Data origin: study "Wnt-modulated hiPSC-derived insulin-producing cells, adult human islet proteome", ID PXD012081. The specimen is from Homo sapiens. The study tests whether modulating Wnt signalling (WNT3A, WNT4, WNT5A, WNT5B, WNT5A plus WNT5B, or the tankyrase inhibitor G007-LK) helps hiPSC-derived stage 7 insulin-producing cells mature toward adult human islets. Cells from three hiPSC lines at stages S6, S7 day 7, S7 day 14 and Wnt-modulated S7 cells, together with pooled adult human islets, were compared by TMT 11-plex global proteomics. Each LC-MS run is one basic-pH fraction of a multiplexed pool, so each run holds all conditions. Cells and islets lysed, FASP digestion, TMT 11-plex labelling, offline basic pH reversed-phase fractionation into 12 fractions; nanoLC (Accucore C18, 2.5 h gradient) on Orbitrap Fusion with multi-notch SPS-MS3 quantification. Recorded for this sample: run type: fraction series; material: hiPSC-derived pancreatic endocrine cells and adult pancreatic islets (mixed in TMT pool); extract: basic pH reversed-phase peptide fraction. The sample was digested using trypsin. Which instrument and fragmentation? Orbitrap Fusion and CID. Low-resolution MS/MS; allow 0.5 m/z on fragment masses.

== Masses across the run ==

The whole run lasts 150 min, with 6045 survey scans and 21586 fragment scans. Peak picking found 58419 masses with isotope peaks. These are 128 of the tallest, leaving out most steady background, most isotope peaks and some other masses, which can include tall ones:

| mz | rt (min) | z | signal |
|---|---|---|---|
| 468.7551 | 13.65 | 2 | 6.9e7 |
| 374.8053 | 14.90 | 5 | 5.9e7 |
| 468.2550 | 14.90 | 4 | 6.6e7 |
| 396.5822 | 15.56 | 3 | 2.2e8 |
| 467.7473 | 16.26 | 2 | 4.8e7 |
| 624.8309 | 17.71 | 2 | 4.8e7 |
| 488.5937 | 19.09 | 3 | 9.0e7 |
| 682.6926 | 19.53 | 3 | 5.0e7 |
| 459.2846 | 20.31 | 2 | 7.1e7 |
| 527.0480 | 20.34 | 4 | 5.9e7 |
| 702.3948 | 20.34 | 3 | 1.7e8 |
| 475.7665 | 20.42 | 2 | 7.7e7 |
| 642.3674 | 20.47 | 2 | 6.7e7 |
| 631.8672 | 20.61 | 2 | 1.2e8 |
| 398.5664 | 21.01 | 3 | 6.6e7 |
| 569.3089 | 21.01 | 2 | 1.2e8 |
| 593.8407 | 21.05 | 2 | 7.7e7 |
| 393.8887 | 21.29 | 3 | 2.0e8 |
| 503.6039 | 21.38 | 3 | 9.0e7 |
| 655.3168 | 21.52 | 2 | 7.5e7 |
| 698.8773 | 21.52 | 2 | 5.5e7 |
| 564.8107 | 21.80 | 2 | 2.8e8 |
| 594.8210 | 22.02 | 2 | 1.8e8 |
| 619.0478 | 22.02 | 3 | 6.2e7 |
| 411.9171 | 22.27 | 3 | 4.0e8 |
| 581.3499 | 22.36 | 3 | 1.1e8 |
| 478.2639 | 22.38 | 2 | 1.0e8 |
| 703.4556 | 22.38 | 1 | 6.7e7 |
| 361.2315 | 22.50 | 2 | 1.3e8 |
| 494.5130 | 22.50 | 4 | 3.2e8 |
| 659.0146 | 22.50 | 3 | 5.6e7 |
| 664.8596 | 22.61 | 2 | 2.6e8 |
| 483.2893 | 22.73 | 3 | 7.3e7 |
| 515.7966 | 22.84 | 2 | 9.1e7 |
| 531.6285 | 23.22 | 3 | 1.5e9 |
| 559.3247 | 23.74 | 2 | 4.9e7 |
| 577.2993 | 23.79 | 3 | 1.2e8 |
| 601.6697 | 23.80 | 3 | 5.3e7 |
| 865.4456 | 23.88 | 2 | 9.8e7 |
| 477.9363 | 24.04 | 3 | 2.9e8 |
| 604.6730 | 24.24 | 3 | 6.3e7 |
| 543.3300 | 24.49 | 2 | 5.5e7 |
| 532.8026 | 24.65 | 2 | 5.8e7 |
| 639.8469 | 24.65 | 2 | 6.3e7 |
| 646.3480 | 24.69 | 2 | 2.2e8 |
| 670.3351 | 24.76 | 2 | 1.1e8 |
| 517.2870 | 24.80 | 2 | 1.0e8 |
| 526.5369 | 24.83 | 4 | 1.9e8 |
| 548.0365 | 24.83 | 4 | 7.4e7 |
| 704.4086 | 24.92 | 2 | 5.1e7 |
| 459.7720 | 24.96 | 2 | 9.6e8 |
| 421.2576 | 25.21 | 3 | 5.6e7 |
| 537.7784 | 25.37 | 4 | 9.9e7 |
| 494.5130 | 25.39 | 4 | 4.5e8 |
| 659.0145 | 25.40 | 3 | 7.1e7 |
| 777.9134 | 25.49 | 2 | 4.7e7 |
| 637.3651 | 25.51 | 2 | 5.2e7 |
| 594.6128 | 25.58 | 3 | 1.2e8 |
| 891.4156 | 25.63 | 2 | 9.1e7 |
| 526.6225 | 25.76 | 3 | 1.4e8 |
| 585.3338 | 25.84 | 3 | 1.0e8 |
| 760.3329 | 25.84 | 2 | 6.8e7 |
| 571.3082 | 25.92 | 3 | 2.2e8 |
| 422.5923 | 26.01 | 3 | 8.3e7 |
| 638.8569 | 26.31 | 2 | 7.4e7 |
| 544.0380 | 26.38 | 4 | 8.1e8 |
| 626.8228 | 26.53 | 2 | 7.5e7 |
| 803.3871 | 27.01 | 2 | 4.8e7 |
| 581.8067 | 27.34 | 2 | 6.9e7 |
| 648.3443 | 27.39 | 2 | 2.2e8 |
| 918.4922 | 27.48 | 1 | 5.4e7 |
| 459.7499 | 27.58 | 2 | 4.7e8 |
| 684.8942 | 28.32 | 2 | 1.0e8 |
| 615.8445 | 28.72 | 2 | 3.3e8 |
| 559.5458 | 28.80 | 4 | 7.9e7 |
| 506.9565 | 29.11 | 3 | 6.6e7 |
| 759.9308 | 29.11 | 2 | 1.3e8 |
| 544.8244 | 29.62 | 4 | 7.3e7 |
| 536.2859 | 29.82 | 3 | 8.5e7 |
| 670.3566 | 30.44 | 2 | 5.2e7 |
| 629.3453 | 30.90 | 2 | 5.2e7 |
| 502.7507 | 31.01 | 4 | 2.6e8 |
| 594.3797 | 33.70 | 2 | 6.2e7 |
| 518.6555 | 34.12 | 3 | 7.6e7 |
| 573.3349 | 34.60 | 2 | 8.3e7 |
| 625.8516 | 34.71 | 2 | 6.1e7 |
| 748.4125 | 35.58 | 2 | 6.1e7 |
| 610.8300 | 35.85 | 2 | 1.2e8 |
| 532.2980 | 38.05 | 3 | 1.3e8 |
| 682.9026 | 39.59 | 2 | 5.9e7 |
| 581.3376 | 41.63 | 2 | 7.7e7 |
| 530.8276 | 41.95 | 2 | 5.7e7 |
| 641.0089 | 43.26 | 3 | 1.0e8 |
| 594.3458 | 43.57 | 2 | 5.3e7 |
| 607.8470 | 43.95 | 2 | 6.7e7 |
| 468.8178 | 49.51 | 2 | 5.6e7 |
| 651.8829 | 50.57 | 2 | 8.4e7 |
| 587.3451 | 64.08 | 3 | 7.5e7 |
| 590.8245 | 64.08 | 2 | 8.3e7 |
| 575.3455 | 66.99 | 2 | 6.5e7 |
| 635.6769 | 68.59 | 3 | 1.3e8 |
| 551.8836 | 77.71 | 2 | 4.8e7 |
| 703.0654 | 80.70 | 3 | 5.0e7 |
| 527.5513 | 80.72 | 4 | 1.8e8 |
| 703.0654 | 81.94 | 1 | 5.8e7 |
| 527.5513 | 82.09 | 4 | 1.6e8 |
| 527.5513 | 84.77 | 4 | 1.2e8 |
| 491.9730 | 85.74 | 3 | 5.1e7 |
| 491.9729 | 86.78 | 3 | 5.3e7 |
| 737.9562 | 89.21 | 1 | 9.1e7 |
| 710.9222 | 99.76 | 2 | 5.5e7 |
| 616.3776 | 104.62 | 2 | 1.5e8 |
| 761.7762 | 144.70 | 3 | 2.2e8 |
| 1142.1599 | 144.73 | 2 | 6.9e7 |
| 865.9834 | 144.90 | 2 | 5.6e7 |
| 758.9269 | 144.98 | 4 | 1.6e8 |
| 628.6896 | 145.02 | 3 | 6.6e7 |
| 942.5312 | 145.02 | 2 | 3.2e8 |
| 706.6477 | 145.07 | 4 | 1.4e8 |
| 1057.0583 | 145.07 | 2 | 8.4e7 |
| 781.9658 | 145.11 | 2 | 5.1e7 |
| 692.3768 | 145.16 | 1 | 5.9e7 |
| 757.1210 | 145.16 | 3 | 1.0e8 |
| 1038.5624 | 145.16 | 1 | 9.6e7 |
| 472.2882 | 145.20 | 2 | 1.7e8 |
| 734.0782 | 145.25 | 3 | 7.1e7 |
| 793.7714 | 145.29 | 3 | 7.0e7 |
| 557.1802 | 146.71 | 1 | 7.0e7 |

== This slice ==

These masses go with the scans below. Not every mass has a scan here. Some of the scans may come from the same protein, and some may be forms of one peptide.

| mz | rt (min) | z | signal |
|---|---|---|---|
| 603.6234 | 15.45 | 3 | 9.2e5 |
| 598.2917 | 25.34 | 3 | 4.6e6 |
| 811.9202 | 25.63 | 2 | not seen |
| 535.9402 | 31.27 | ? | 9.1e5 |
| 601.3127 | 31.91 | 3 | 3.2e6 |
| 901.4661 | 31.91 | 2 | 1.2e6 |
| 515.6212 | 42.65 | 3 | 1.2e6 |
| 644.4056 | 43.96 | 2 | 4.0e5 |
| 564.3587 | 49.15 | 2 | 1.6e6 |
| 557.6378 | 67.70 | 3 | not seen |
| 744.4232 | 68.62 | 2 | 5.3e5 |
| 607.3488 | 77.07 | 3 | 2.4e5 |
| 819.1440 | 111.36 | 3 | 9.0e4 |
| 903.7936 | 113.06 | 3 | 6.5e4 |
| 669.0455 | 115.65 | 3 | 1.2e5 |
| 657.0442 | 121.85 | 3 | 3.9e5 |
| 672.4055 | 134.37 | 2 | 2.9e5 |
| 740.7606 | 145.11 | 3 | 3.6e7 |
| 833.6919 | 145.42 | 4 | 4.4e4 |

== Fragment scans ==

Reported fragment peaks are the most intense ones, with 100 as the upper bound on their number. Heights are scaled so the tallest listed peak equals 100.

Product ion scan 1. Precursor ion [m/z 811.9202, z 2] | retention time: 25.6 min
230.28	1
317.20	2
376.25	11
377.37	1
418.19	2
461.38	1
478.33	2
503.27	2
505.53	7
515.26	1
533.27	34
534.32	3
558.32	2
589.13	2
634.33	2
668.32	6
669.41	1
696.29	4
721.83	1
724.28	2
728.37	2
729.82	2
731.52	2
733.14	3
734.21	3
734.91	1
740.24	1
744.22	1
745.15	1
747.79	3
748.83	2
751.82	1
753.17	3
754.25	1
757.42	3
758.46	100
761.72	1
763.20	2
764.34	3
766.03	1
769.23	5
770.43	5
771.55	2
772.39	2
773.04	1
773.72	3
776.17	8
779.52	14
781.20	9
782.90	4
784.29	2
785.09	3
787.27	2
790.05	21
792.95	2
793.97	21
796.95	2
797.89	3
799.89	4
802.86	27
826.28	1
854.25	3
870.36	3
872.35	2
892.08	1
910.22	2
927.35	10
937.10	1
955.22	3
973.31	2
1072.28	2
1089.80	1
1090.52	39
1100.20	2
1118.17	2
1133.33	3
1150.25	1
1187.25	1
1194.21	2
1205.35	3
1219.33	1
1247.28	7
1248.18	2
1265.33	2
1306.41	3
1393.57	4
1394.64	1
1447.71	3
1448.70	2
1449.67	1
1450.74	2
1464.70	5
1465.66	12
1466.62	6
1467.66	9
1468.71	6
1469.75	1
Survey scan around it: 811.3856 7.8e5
Proposed sequence: [+229.1629]-STDYGTTYEK[+229.1629] - confident
Protein: VPS10 domain-containing receptor SorCS1 (SORCS1, Q8WY21) (or a close relative)
Identified fragments: 1090.52: y7+ | 533.27: b3+ | 802.86: p-H2O++ | 376.25: y1+ | 927.35: y6+ | 696.29: b4+ | 534.32: b3+ 13C | 854.25: b6+ | 870.36: y5+ | 753.17: b5+ | 317.20: b1+ | 754.25: b5+ 13C | 377.37: y1+ 13C

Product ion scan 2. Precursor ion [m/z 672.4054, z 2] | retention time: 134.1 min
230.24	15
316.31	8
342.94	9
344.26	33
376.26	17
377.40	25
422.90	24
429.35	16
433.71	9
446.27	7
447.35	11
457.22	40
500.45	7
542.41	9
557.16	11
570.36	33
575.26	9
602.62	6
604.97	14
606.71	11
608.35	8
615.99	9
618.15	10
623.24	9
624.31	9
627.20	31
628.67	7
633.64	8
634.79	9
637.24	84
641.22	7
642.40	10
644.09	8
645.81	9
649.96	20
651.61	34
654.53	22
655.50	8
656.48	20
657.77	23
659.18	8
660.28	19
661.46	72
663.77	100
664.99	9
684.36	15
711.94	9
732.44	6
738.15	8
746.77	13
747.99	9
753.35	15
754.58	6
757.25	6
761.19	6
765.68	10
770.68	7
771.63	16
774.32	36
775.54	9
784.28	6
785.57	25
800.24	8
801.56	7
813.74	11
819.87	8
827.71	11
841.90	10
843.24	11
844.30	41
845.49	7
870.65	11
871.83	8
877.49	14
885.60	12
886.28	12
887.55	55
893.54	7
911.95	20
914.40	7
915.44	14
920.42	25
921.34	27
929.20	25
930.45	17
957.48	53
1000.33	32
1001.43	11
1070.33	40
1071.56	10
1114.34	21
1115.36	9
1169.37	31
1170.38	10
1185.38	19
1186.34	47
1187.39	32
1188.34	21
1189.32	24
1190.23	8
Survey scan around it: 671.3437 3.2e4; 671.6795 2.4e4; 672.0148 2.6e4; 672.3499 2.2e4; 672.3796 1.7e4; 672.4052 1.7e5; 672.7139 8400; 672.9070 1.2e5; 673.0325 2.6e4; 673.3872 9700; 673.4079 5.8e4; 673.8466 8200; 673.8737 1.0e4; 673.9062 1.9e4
Proposed sequence: [+229.1629]-NLLNC[+57.0215]LIVR - confident
Protein: Cullin-7 (CUL7, Q14999)
Identified fragments: 887.55: y7+ | 957.48: b6+ | 844.30: b5+ | 1070.33: b7+ | 457.22: b2+ | 774.32: y6+ | 570.36: b3+ | 344.26: b1+ | 1000.33: y8+ | 1169.37: b8+ | 660.28: y5+ | 429.35: a2+ | 684.36: b4+ | 1001.43: y8+ 13C | 1170.38: b8+ 13C | 542.41: a3+ | 316.31: a1+ | 845.49: b5+ 13C | 500.45: y4+ | 757.25: y6-NH3+

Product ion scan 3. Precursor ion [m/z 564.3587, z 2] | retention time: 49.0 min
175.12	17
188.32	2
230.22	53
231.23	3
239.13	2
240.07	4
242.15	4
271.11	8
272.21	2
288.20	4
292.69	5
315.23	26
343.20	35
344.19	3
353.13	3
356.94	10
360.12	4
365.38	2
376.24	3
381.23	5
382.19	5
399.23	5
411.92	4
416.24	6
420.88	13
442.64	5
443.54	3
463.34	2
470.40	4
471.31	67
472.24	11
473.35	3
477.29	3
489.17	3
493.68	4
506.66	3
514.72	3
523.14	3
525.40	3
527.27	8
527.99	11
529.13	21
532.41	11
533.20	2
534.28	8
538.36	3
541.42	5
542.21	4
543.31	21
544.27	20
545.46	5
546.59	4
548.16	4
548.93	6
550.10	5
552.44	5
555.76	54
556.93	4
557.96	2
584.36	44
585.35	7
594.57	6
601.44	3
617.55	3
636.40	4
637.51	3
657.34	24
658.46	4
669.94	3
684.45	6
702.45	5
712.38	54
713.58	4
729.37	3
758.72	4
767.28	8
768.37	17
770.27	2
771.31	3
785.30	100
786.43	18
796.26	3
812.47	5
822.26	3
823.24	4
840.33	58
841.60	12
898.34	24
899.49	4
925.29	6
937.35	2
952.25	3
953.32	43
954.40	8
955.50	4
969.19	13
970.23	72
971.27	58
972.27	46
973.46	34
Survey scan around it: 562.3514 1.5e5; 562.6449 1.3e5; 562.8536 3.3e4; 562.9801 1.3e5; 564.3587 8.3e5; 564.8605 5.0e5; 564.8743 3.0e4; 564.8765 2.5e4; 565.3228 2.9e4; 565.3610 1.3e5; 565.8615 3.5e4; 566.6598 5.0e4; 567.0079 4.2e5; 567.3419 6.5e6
Proposed sequence: [+229.1629]-IQIQQLR - confident
Protein: Envoplakin (EVPL, Q92817)
Identified fragments: 785.30: y6+ | 471.31: b2+ | 840.33: b5+ | 555.76: p-H2O++ | 712.38: b4+ | 584.36: b3+ | 343.20: b1+ | 315.23: a1+ | 657.34: y5+ | 544.27: y4+ | 786.43: y6+ 13C | 768.37: y6-NH3+ | 175.12: y1+ | 472.24: b2+ 13C | 271.11: y2-NH3+ | 527.27: y4-NH3+ | 585.35: b3+ 13C | 416.24: y3+ | 545.46: y4+ 13C | 399.23: y3-NH3+ | 658.46: y5+ 13C | 288.20: y2+

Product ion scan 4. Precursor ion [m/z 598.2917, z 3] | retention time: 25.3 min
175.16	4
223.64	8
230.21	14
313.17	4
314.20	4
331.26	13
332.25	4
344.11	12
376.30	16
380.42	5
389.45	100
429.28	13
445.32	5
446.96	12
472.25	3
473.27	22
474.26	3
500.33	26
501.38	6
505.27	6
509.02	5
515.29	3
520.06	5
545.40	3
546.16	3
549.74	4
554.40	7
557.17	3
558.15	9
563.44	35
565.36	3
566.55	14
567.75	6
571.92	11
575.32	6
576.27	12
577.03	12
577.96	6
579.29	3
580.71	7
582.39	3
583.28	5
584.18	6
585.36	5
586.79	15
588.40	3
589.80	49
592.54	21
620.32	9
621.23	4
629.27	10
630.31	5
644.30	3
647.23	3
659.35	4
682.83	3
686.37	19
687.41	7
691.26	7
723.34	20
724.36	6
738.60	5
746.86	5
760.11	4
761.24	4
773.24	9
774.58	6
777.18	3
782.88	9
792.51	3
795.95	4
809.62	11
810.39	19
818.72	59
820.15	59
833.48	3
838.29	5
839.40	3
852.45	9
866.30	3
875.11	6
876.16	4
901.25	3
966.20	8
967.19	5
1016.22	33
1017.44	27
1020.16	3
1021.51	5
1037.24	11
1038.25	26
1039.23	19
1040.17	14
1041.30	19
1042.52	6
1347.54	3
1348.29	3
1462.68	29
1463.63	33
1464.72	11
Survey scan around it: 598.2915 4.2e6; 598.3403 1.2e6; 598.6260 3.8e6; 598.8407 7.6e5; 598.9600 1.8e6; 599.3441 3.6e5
Proposed sequence: [+229.1629]-AQAWSQDMAEDRR - confident
Protein: Cullin-7 (CUL7, Q14999)
Identified fragments: 389.45: y6++ | 1462.68: b11+ | 500.33: b3+ | 592.54: p-H2O+++ | 686.37: b4+ | 331.26: y2+ | 429.28: b2+ | 446.96: y7++ | 629.27: y5-NH3+ | 223.64: y3++ | 554.40: y9++ | 687.41: b4+ 13C | 501.38: b3+ 13C | 575.32: y4+ | 630.31: y5-NH3+ 13C | 746.86: y12++ | 314.20: y2-NH3+ | 175.16: y1+ | 682.83: y11++ | 647.23: y10++ | 472.25: a3+

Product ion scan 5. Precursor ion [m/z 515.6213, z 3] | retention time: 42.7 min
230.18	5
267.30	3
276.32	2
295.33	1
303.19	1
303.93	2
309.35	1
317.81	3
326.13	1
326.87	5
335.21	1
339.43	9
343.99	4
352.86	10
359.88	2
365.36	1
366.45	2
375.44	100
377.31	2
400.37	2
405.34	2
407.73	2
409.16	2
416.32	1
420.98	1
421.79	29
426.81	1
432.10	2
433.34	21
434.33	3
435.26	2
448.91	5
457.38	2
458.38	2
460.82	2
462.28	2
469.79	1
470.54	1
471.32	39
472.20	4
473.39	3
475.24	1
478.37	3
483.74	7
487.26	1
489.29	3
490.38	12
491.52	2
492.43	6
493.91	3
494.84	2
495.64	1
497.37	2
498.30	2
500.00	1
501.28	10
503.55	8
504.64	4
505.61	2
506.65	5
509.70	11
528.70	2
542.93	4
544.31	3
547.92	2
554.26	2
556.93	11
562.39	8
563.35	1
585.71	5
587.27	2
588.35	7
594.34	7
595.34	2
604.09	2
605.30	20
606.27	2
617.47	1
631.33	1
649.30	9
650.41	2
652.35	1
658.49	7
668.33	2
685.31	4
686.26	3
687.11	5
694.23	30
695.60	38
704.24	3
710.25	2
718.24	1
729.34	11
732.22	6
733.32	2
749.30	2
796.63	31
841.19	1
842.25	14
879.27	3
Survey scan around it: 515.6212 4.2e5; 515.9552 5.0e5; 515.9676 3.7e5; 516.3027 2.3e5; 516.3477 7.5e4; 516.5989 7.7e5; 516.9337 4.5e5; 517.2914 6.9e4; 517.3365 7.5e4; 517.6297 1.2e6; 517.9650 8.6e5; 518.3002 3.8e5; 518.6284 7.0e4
Proposed sequence: [+229.1629]-FRTDFSEGK[+229.1629] - confident
Protein: DnaJ homolog subfamily C member 13 (DNAJC13, O75165)
Identified fragments: 375.44: b4++ | 796.63: y5+ | 433.34: y2+ | 556.93: b7++ | 509.70: p-H2O+++ | 649.30: y4+ | 562.39: y3+ | 492.43: b6++ | 448.91: b5++ | 434.33: y2+ 13C | 650.41: y4+ 13C | 563.35: y3+ 13C

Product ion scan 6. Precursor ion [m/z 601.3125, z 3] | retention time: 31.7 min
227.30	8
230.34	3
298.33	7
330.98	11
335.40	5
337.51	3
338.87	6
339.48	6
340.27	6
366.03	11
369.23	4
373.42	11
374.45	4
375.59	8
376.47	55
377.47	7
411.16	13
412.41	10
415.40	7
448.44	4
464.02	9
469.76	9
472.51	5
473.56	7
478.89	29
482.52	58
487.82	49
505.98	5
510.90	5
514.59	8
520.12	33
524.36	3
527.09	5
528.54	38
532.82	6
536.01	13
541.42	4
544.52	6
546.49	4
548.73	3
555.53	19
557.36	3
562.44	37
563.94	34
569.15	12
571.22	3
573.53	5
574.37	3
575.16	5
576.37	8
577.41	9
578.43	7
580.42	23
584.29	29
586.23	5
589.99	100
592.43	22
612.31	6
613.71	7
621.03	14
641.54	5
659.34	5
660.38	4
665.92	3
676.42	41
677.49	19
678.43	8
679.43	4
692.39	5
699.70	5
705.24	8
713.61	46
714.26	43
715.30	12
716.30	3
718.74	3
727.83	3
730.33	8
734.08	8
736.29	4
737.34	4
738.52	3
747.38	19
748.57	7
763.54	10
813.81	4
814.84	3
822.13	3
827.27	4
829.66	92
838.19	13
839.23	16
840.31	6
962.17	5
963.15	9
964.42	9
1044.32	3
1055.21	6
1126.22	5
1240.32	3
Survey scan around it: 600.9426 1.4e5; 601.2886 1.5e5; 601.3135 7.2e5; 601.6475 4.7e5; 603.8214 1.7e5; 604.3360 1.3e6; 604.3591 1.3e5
Proposed sequence: [+229.1629]-NQQDNPEANWK[+229.1629] - confident
Protein: DnaJ homolog subfamily C member 13 (DNAJC13, O75165)
Identified fragments: 829.66: b5+ | 376.47: y1+ | 713.61: b10++ | 676.42: y3+ | 528.54: b7++ | 562.44: y2+ | 563.94: b8++ | 747.38: y4+ | 677.49: y3+ 13C | 621.03: b9++ | 464.02: b6++ | 748.57: y4+ 13C | 377.47: y1+ 13C | 665.92: y9++

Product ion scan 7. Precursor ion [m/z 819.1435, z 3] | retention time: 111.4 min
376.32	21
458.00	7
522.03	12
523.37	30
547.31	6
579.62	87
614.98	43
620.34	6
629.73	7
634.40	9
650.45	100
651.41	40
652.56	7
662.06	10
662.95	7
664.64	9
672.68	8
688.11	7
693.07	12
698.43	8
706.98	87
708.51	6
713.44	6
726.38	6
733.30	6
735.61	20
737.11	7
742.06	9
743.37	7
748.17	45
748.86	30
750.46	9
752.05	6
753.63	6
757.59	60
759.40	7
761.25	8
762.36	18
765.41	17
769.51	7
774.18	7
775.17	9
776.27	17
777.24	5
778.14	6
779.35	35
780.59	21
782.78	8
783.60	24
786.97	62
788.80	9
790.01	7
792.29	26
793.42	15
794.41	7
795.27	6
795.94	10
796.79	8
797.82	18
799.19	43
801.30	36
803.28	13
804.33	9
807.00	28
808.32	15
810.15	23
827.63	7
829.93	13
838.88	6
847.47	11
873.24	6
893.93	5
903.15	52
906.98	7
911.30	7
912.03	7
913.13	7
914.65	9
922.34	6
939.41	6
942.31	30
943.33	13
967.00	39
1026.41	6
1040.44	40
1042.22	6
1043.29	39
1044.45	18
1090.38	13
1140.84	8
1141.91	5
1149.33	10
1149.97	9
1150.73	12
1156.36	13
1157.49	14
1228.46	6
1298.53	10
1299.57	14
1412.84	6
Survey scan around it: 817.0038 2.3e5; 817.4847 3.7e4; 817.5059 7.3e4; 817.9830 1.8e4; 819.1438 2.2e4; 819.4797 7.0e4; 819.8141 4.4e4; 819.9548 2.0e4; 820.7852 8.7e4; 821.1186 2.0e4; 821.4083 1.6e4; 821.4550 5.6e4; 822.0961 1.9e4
Proposed sequence: [+229.1629]-EK[+229.1629]VVQDAALTYQQFK[+229.1629] - confident
Protein: Envoplakin (EVPL, Q92817)
Identified fragments: 579.62: b6++ | 706.98: b9++ | 757.59: b10++ | 903.15: b12++ | 614.98: b7++ | 1040.44: b14++ | 967.00: b13++ | 1043.29: y6+ | 779.35: y4+ | 942.31: y5+ | 523.37: y2+ | 376.32: y1+ | 762.36: y4-NH3+ or y11-H2O++ | 1044.45: y6+ 13C | 1157.49: b6+ | 1299.57: b8+ | 829.93: b11-H2O++ | 943.33: y5+ 13C | 522.03: b5++ | 1298.53: y9+ | 634.40: y3-NH3+ | 914.65: b4+ | 1412.84: b9+ | 838.88: b11++

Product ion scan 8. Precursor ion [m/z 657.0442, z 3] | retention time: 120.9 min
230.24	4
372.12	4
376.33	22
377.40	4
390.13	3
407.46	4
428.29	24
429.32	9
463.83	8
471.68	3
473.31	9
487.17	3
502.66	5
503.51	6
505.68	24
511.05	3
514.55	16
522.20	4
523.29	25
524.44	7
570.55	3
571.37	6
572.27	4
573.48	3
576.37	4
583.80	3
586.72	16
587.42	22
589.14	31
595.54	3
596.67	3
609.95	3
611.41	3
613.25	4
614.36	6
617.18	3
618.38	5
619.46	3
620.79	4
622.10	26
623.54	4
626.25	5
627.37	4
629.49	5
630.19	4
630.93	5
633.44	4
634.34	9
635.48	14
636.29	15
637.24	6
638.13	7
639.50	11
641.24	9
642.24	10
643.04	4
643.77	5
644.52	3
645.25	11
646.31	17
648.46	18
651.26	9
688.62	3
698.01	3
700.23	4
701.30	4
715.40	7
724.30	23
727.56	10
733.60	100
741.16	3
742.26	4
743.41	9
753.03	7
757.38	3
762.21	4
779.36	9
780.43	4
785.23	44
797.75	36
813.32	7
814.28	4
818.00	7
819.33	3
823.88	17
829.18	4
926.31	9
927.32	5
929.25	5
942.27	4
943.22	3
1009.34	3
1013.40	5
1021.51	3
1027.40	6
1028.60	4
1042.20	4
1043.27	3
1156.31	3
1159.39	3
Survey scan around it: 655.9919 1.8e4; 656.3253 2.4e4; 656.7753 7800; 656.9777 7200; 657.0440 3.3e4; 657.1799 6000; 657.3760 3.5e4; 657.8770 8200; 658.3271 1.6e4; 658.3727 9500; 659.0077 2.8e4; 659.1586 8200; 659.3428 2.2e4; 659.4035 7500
Compared with scan 7, this peptide measures about 486.30 Da lighter. The peaks in common include that scan's y1+, y2+ and y4+. Moved by the same mass, divided by the ion's charge: scan 7's b4+ to 428.29 (b2+ here), b8+ to 813.32 (b6+ here), b9++ to 463.83 (b7++ here), b10++ to 514.55 (b8++ here), b14++ to 797.75 (b12++ here).
Proposed sequence: [+229.1629]-VVQDAALTYQQFK[+229.1629] - confident
Protein: Envoplakin (EVPL, Q92817)
Identified fragments: 797.75: b12++ | 523.29: y2+ | 428.29: b2+ | 724.30: b11++ or b5-H2O+ | 376.33: y1+ | 586.72: b9-H2O++ | 514.55: b8++ | 429.32: b2+ 13C | 779.36: y4+ | 634.34: y3-NH3+ | 463.83: b7++ | 813.32: b6+ | 524.44: y2+ 13C | 614.36: y8++ | 814.28: b6+ 13C | 780.43: y4+ 13C | 377.40: y1+ 13C

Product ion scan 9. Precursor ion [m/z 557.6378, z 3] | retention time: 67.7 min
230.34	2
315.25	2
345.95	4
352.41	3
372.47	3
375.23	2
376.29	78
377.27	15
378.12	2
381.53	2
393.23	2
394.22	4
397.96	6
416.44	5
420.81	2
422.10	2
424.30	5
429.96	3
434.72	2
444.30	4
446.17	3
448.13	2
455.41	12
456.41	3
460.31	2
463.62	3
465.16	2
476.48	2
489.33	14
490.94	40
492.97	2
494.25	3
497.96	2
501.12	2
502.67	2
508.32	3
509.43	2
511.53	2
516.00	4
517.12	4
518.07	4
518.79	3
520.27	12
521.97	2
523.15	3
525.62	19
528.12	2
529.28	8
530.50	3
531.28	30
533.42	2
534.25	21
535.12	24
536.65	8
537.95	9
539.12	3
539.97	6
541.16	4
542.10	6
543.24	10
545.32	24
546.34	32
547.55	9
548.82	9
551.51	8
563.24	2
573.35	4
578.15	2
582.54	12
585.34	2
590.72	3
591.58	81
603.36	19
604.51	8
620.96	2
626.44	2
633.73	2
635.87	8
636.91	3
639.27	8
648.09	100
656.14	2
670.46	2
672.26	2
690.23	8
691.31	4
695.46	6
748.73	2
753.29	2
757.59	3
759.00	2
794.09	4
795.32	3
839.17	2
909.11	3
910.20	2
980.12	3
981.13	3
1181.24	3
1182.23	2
Proposed sequence: [+229.1629]-FASC[+57.0215]VDASGGLK[+229.1629] via the M+1 peak - confident
Protein: RNA-binding protein 12B (RBM12B, Q8IXT5)
Identified fragments: 648.09: b11++ | 591.58: b10++ | 376.29: y1+ | 490.94: b7++ | 546.34: y3+ | 534.25: b8++ | 603.36: y4+ | 489.33: y2+ | 582.54: b10-H2O++ | 455.41: b6++ | 604.51: y4+ 13C | 695.46: b4+

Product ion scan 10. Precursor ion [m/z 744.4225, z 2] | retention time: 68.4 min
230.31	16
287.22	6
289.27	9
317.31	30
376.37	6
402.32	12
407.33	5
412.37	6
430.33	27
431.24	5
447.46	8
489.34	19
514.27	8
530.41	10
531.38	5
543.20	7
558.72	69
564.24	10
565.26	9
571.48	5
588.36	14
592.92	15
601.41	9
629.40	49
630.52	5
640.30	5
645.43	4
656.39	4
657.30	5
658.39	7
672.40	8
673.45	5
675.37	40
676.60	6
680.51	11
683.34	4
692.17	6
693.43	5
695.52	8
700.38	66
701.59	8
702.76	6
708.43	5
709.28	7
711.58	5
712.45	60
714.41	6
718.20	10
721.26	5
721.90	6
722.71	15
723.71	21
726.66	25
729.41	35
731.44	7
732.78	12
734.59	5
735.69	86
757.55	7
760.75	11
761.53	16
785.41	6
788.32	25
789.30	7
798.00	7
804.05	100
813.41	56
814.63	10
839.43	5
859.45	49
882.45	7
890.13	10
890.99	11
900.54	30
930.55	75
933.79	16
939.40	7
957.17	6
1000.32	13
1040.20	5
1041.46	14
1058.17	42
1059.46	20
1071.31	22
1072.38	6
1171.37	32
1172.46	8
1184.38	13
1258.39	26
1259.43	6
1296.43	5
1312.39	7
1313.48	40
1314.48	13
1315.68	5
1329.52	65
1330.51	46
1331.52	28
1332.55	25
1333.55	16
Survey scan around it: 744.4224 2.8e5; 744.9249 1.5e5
Proposed sequence: [+229.1629]-SLQAALSGNLER - confident
Protein: Annexin A9 (ANXA9, O76027)
Identified fragments: 735.69: p-H2O++ | 930.55: y9+ | 700.38: b5+ | 813.41: b6+ | 629.40: b4+ | 859.45: y8+ | 675.37: y6+ | 1313.48: b11+ | 1171.37: y11+ | 900.54: b7+ | 317.31: b1+ | 430.33: b2+ | 788.32: y7+ | 588.36: y5+ | 1041.46: y10-NH3+ | 1314.48: b11+ 13C | 402.32: a2+ | 530.41: a3+ | 601.41: a4+ | 289.27: a1+ | 1172.46: y11+ 13C | 672.40: a5+ | 514.27: y4-NH3+ | 939.40: b8-H2O+ | 882.45: b7-H2O+ | 789.30: y7+ 13C | 658.39: y6-NH3+ | 412.37: b2-H2O+ | 287.22: y2-NH3+ | 630.52: b4+ 13C | 431.24: b2+ 13C | 657.30: y6-H2O+ | 683.34: b5-NH3+

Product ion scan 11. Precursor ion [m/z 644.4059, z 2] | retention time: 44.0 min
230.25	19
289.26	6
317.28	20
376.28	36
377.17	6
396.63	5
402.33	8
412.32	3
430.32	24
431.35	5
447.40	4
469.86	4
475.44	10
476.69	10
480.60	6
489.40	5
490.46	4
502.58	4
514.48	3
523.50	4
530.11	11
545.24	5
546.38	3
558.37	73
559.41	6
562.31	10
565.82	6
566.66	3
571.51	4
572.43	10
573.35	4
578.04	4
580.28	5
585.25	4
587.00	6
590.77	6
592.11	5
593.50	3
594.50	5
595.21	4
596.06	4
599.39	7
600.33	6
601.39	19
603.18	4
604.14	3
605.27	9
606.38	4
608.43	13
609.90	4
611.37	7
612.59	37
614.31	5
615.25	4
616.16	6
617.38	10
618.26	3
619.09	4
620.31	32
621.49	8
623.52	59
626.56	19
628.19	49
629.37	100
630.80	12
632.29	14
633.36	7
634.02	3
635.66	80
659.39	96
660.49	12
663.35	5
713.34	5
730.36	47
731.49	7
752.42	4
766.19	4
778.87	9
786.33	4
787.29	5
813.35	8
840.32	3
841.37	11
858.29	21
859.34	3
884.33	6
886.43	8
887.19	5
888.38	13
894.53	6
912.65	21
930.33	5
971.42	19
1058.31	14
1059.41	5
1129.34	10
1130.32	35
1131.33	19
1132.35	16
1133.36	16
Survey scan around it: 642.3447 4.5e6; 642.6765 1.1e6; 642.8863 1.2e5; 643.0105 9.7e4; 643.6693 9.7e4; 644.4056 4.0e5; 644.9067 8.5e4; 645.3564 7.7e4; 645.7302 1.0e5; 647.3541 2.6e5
Proposed sequence: [+229.1629]-SLQAPSVK[+229.1629] - confident
Protein: Kinetochore protein NDC80 homolog (NDC80, O14777)
Identified fragments: 629.37: b4+ | 659.39: y4+ | 635.66: p-H2O++ | 558.37: b3+ | 730.36: y5+ | 376.28: y1+ | 430.32: b2+ | 912.65: b7+ | 858.29: y6+ | 317.28: b1+ | 601.39: a4+ | 971.42: y7+ | 660.49: y4+ 13C | 562.31: y3+ | 475.44: y2+ | 813.35: b6+ | 402.33: a2+ | 731.49: y5+ 13C | 611.37: b4-H2O+ | 894.53: b7-H2O+ | 559.41: b3+ 13C | 377.17: y1+ 13C | 289.26: a1+ | 431.35: b2+ 13C | 412.32: b2-H2O+ | 859.34: y6+ 13C

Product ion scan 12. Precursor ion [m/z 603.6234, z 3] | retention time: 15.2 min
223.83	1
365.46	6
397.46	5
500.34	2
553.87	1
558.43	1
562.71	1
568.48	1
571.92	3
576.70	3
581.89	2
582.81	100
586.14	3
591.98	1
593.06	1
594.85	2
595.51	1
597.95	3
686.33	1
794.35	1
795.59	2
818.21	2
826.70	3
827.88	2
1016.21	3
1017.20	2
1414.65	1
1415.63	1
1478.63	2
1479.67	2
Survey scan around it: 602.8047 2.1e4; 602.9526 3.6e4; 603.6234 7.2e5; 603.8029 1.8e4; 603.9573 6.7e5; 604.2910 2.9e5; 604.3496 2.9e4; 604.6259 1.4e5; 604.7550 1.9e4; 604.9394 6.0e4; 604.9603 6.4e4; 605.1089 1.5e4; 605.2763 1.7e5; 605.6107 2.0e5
Compared with scan 4, the neutral mass is about 16.00 Da heavier. The peaks in common include scan 4's b4+. Moved by the same mass, divided by the ion's charge: scan 4's b11+ to 1478.63, y6++ to 397.46.
Proposed sequence: [+229.1629]-AQAWSQDM[+15.9949]AEDRR - probable
Protein: Cullin-7 (CUL7, Q14999)
Identified fragments: 397.46: y6++ | 597.95: p-H2O+++ | 1478.63: b11+ | 686.33: b4+

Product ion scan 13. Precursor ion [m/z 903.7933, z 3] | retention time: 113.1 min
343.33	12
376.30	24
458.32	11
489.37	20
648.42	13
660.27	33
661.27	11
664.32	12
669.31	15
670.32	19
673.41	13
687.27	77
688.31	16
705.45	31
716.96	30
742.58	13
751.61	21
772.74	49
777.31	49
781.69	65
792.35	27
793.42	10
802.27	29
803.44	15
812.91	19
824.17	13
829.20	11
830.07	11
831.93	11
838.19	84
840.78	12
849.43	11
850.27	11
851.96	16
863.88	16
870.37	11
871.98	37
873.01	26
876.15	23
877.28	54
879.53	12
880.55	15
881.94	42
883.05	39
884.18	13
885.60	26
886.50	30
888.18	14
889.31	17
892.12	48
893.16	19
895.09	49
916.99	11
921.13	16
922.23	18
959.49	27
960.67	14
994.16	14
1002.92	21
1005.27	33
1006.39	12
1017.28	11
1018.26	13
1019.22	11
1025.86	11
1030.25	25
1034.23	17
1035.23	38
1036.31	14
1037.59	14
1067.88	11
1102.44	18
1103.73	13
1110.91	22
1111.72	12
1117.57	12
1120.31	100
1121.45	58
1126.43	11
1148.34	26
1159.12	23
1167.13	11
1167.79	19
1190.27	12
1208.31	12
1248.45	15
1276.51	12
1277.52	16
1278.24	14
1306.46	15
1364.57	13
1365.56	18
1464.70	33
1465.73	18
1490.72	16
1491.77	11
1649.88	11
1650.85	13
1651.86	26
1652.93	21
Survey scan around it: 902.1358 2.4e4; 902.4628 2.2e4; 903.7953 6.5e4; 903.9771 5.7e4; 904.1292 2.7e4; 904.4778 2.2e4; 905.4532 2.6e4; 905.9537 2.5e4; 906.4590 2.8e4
Proposed sequence: [+229.1629]-LDSDFNISSHSELENSSELK[+229.1629] - confident
Protein: Protein ITPRID2 (ITPRID2, P28290)
Identified fragments: 838.19: y13++ or b13++ | 781.69: b12++ | 895.09: y14++ | 660.27: b4+ | 705.45: y4+ | 716.96: b11++ | 959.49: b15++ | 792.35: y5+ | 376.30: y1+ | 1110.91: b18++ | 751.61: y11++ or y18+++ | 1002.92: b16++ | 489.37: y2+ | 1167.79: b19++ | 1277.52: y9+ | 1037.59: b17-H2O++ | 1364.57: y10+ | 673.41: b10++ | 1126.43: y18++ | 458.32: b2+ | 661.27: b4+ 13C | 793.42: y5+ 13C

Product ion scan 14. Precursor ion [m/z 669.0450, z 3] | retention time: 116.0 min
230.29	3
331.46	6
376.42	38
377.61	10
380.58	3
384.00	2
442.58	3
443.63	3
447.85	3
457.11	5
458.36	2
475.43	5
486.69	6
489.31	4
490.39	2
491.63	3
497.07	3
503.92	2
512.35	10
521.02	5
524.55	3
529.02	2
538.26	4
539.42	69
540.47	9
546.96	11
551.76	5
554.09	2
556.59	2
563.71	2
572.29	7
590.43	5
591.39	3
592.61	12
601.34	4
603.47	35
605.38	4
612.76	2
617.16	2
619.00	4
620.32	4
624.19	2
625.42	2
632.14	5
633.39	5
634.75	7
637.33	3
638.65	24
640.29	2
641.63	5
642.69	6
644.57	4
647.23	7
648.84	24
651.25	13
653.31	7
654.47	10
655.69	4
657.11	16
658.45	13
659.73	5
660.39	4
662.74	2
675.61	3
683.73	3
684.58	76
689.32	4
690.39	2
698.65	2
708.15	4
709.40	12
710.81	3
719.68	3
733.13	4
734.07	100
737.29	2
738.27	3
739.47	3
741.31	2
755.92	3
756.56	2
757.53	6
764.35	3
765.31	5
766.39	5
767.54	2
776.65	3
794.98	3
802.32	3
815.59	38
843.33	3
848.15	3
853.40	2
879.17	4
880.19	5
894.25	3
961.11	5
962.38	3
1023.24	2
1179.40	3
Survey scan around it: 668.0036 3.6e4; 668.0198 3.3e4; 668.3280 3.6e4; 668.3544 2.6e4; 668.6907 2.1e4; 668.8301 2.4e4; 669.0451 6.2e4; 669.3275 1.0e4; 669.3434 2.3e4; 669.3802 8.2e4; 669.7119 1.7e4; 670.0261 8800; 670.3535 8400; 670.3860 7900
Proposed sequence: [+229.1629]-TPPQLQEC[+57.0215]LAVYK[+229.1629] - confident
Protein: Annexin A9 (ANXA9, O76027)
Identified fragments: 734.07: b11++ | 684.58: b10++ | 539.42: y2+ | 815.59: b12++ | 376.42: y1+ | 648.84: b9++ | 638.65: y3+ | 592.61: b8++ | 709.40: y4+ | 512.35: b7++ | 377.61: y1+ 13C | 540.47: y2+ 13C

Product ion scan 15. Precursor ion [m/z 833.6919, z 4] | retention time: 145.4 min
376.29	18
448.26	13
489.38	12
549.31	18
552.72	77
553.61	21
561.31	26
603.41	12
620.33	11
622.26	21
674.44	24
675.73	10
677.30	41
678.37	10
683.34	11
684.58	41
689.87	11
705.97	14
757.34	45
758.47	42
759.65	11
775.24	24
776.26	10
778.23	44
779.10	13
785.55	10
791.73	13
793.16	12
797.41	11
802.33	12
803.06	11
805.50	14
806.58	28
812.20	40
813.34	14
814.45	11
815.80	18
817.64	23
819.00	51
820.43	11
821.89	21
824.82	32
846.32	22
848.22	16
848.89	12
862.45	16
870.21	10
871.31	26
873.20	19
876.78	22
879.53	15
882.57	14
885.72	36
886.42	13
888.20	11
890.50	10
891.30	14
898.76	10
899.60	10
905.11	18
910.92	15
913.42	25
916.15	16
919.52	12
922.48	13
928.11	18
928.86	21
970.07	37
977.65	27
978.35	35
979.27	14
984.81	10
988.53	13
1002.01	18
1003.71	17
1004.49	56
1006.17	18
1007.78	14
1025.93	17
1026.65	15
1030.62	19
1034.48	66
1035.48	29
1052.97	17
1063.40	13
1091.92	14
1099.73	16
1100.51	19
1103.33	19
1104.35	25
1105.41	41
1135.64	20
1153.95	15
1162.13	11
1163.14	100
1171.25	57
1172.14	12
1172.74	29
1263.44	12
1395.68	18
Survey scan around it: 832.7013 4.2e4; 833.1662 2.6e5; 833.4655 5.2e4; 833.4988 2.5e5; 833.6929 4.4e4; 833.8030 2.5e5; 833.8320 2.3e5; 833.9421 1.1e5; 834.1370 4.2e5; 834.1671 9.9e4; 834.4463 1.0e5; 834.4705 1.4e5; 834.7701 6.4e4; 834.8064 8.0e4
Proposed sequence: [+229.1629]-AAAYNLVQHGITNLC[+57.0215]VIGGDGSLTGANIFR - confident
Protein: ATP-dependent 6-phosphofructokinase, liver type (PFKL, P17858)
Identified fragments: 1034.48: b17++ | 819.00: y16++ | 778.23: y7+ | 684.58: b11++ | 677.30: y6+ | 978.35: y9+ | 549.31: y4+ | 891.30: y8+ | 979.27: y9+ 13C | 779.10: y7+ 13C | 620.33: y5+ | 678.37: y6+ 13C

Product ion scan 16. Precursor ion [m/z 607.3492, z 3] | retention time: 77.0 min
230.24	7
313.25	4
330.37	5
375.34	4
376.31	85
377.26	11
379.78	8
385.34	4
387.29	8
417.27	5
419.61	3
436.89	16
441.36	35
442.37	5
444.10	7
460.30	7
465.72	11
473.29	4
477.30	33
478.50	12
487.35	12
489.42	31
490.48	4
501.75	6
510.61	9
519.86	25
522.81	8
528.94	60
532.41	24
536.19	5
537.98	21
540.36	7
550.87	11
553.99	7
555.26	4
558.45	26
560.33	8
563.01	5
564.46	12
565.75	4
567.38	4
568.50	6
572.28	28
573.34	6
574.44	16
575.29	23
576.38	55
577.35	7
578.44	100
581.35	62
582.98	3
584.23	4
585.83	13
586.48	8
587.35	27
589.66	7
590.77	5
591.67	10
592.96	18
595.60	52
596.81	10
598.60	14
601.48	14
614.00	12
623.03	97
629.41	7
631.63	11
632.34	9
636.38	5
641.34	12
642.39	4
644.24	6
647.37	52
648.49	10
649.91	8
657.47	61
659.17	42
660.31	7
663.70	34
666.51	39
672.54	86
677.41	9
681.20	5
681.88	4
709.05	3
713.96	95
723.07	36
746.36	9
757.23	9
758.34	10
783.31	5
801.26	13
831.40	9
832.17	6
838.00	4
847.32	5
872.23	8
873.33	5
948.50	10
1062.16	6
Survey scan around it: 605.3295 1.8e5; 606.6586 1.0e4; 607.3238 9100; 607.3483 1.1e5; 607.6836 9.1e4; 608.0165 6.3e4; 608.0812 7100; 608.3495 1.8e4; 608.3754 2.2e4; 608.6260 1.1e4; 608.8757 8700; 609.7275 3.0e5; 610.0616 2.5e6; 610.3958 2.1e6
Proposed sequence: [+229.1629]-SGHFDVTTVASIK[+229.1629] - confident
Protein: Disks large homolog 5 (DLG5, Q8TDM6)
Identified fragments: 578.44: b9-H2O++ | 623.03: b10++ | 713.96: b12-H2O++ | 376.31: y1+ | 657.47: b11-H2O++ | 528.94: b8-H2O++ | 576.38: y3+ | 647.37: y4+ | 666.51: b11++ | 723.07: b12++ | 489.42: y2+ | 587.35: b9++ | 558.45: y3-H2O+ | 537.98: b8++ | 436.89: b6++ | 601.48: p-H2O+++ | 614.00: b10-H2O++ | 487.35: b7++ | 377.26: y1+ 13C | 648.49: y4+ 13C | 948.50: y7+ | 746.36: y5+ | 387.29: b5++ | 629.41: y4-H2O+ | 577.35: y3+ 13C | 490.48: y2+ 13C

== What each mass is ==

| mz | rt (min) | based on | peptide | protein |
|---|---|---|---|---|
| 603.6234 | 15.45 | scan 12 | [+229.1629]-AQAWSQDM[+15.9949]AEDRR | CUL7 |
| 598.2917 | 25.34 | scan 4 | [+229.1629]-AQAWSQDMAEDRR | CUL7 |
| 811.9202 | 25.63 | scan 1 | [+229.1629]-STDYGTTYEK[+229.1629] | SORCS1 (or a close relative) |
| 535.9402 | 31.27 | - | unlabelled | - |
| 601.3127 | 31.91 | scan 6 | [+229.1629]-NQQDNPEANWK[+229.1629] | DNAJC13 |
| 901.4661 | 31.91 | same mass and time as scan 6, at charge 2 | [+229.1629]-NQQDNPEANWK[+229.1629] | DNAJC13 |
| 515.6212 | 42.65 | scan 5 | [+229.1629]-FRTDFSEGK[+229.1629] | DNAJC13 |
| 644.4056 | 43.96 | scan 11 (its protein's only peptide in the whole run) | [+229.1629]-SLQAPSVK[+229.1629] | NDC80 (rests on one peptide) |
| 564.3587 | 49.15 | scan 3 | [+229.1629]-IQIQQLR | EVPL |
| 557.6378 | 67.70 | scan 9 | [+229.1629]-FASC[+57.0215]VDASGGLK[+229.1629] via the M+1 peak | RBM12B |
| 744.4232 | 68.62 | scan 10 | [+229.1629]-SLQAALSGNLER | ANXA9 |
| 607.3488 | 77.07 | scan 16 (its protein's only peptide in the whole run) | [+229.1629]-SGHFDVTTVASIK[+229.1629] | DLG5 (rests on one peptide) |
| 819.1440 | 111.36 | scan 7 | [+229.1629]-EK[+229.1629]VVQDAALTYQQFK[+229.1629] | EVPL |
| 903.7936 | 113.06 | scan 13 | [+229.1629]-LDSDFNISSHSELENSSELK[+229.1629] | ITPRID2 |
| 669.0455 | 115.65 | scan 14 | [+229.1629]-TPPQLQEC[+57.0215]LAVYK[+229.1629] | ANXA9 |
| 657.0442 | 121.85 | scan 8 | [+229.1629]-VVQDAALTYQQFK[+229.1629] | EVPL |
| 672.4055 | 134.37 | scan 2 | [+229.1629]-NLLNC[+57.0215]LIVR | CUL7 |
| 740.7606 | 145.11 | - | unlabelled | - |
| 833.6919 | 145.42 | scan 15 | [+229.1629]-AAAYNLVQHGITNLC[+57.0215]VIGGDGSLTGANIFR | PFKL |

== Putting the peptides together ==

- Scans 2, 4 and 12: 2 peptides of Cullin-7 (CUL7, Q14999). These scans cover residues 993-1005 and 1565-1573 of its 1698 residues.
- Scans 3, 7 and 8: 3 peptides of Envoplakin (EVPL, Q92817). These scans cover residues 742-756 and 1037-1043 of its 2033 residues.
- Scans 5 and 6: 2 peptides of DnaJ homolog subfamily C member 13 (DNAJC13, O75165). These scans cover residues 100-108 and 1952-1962 of its 2243 residues.
- Scans 10 and 14: 2 peptides of Annexin A9 (ANXA9, O76027). These scans cover residues 94-105 and 144-156 of its 345 residues.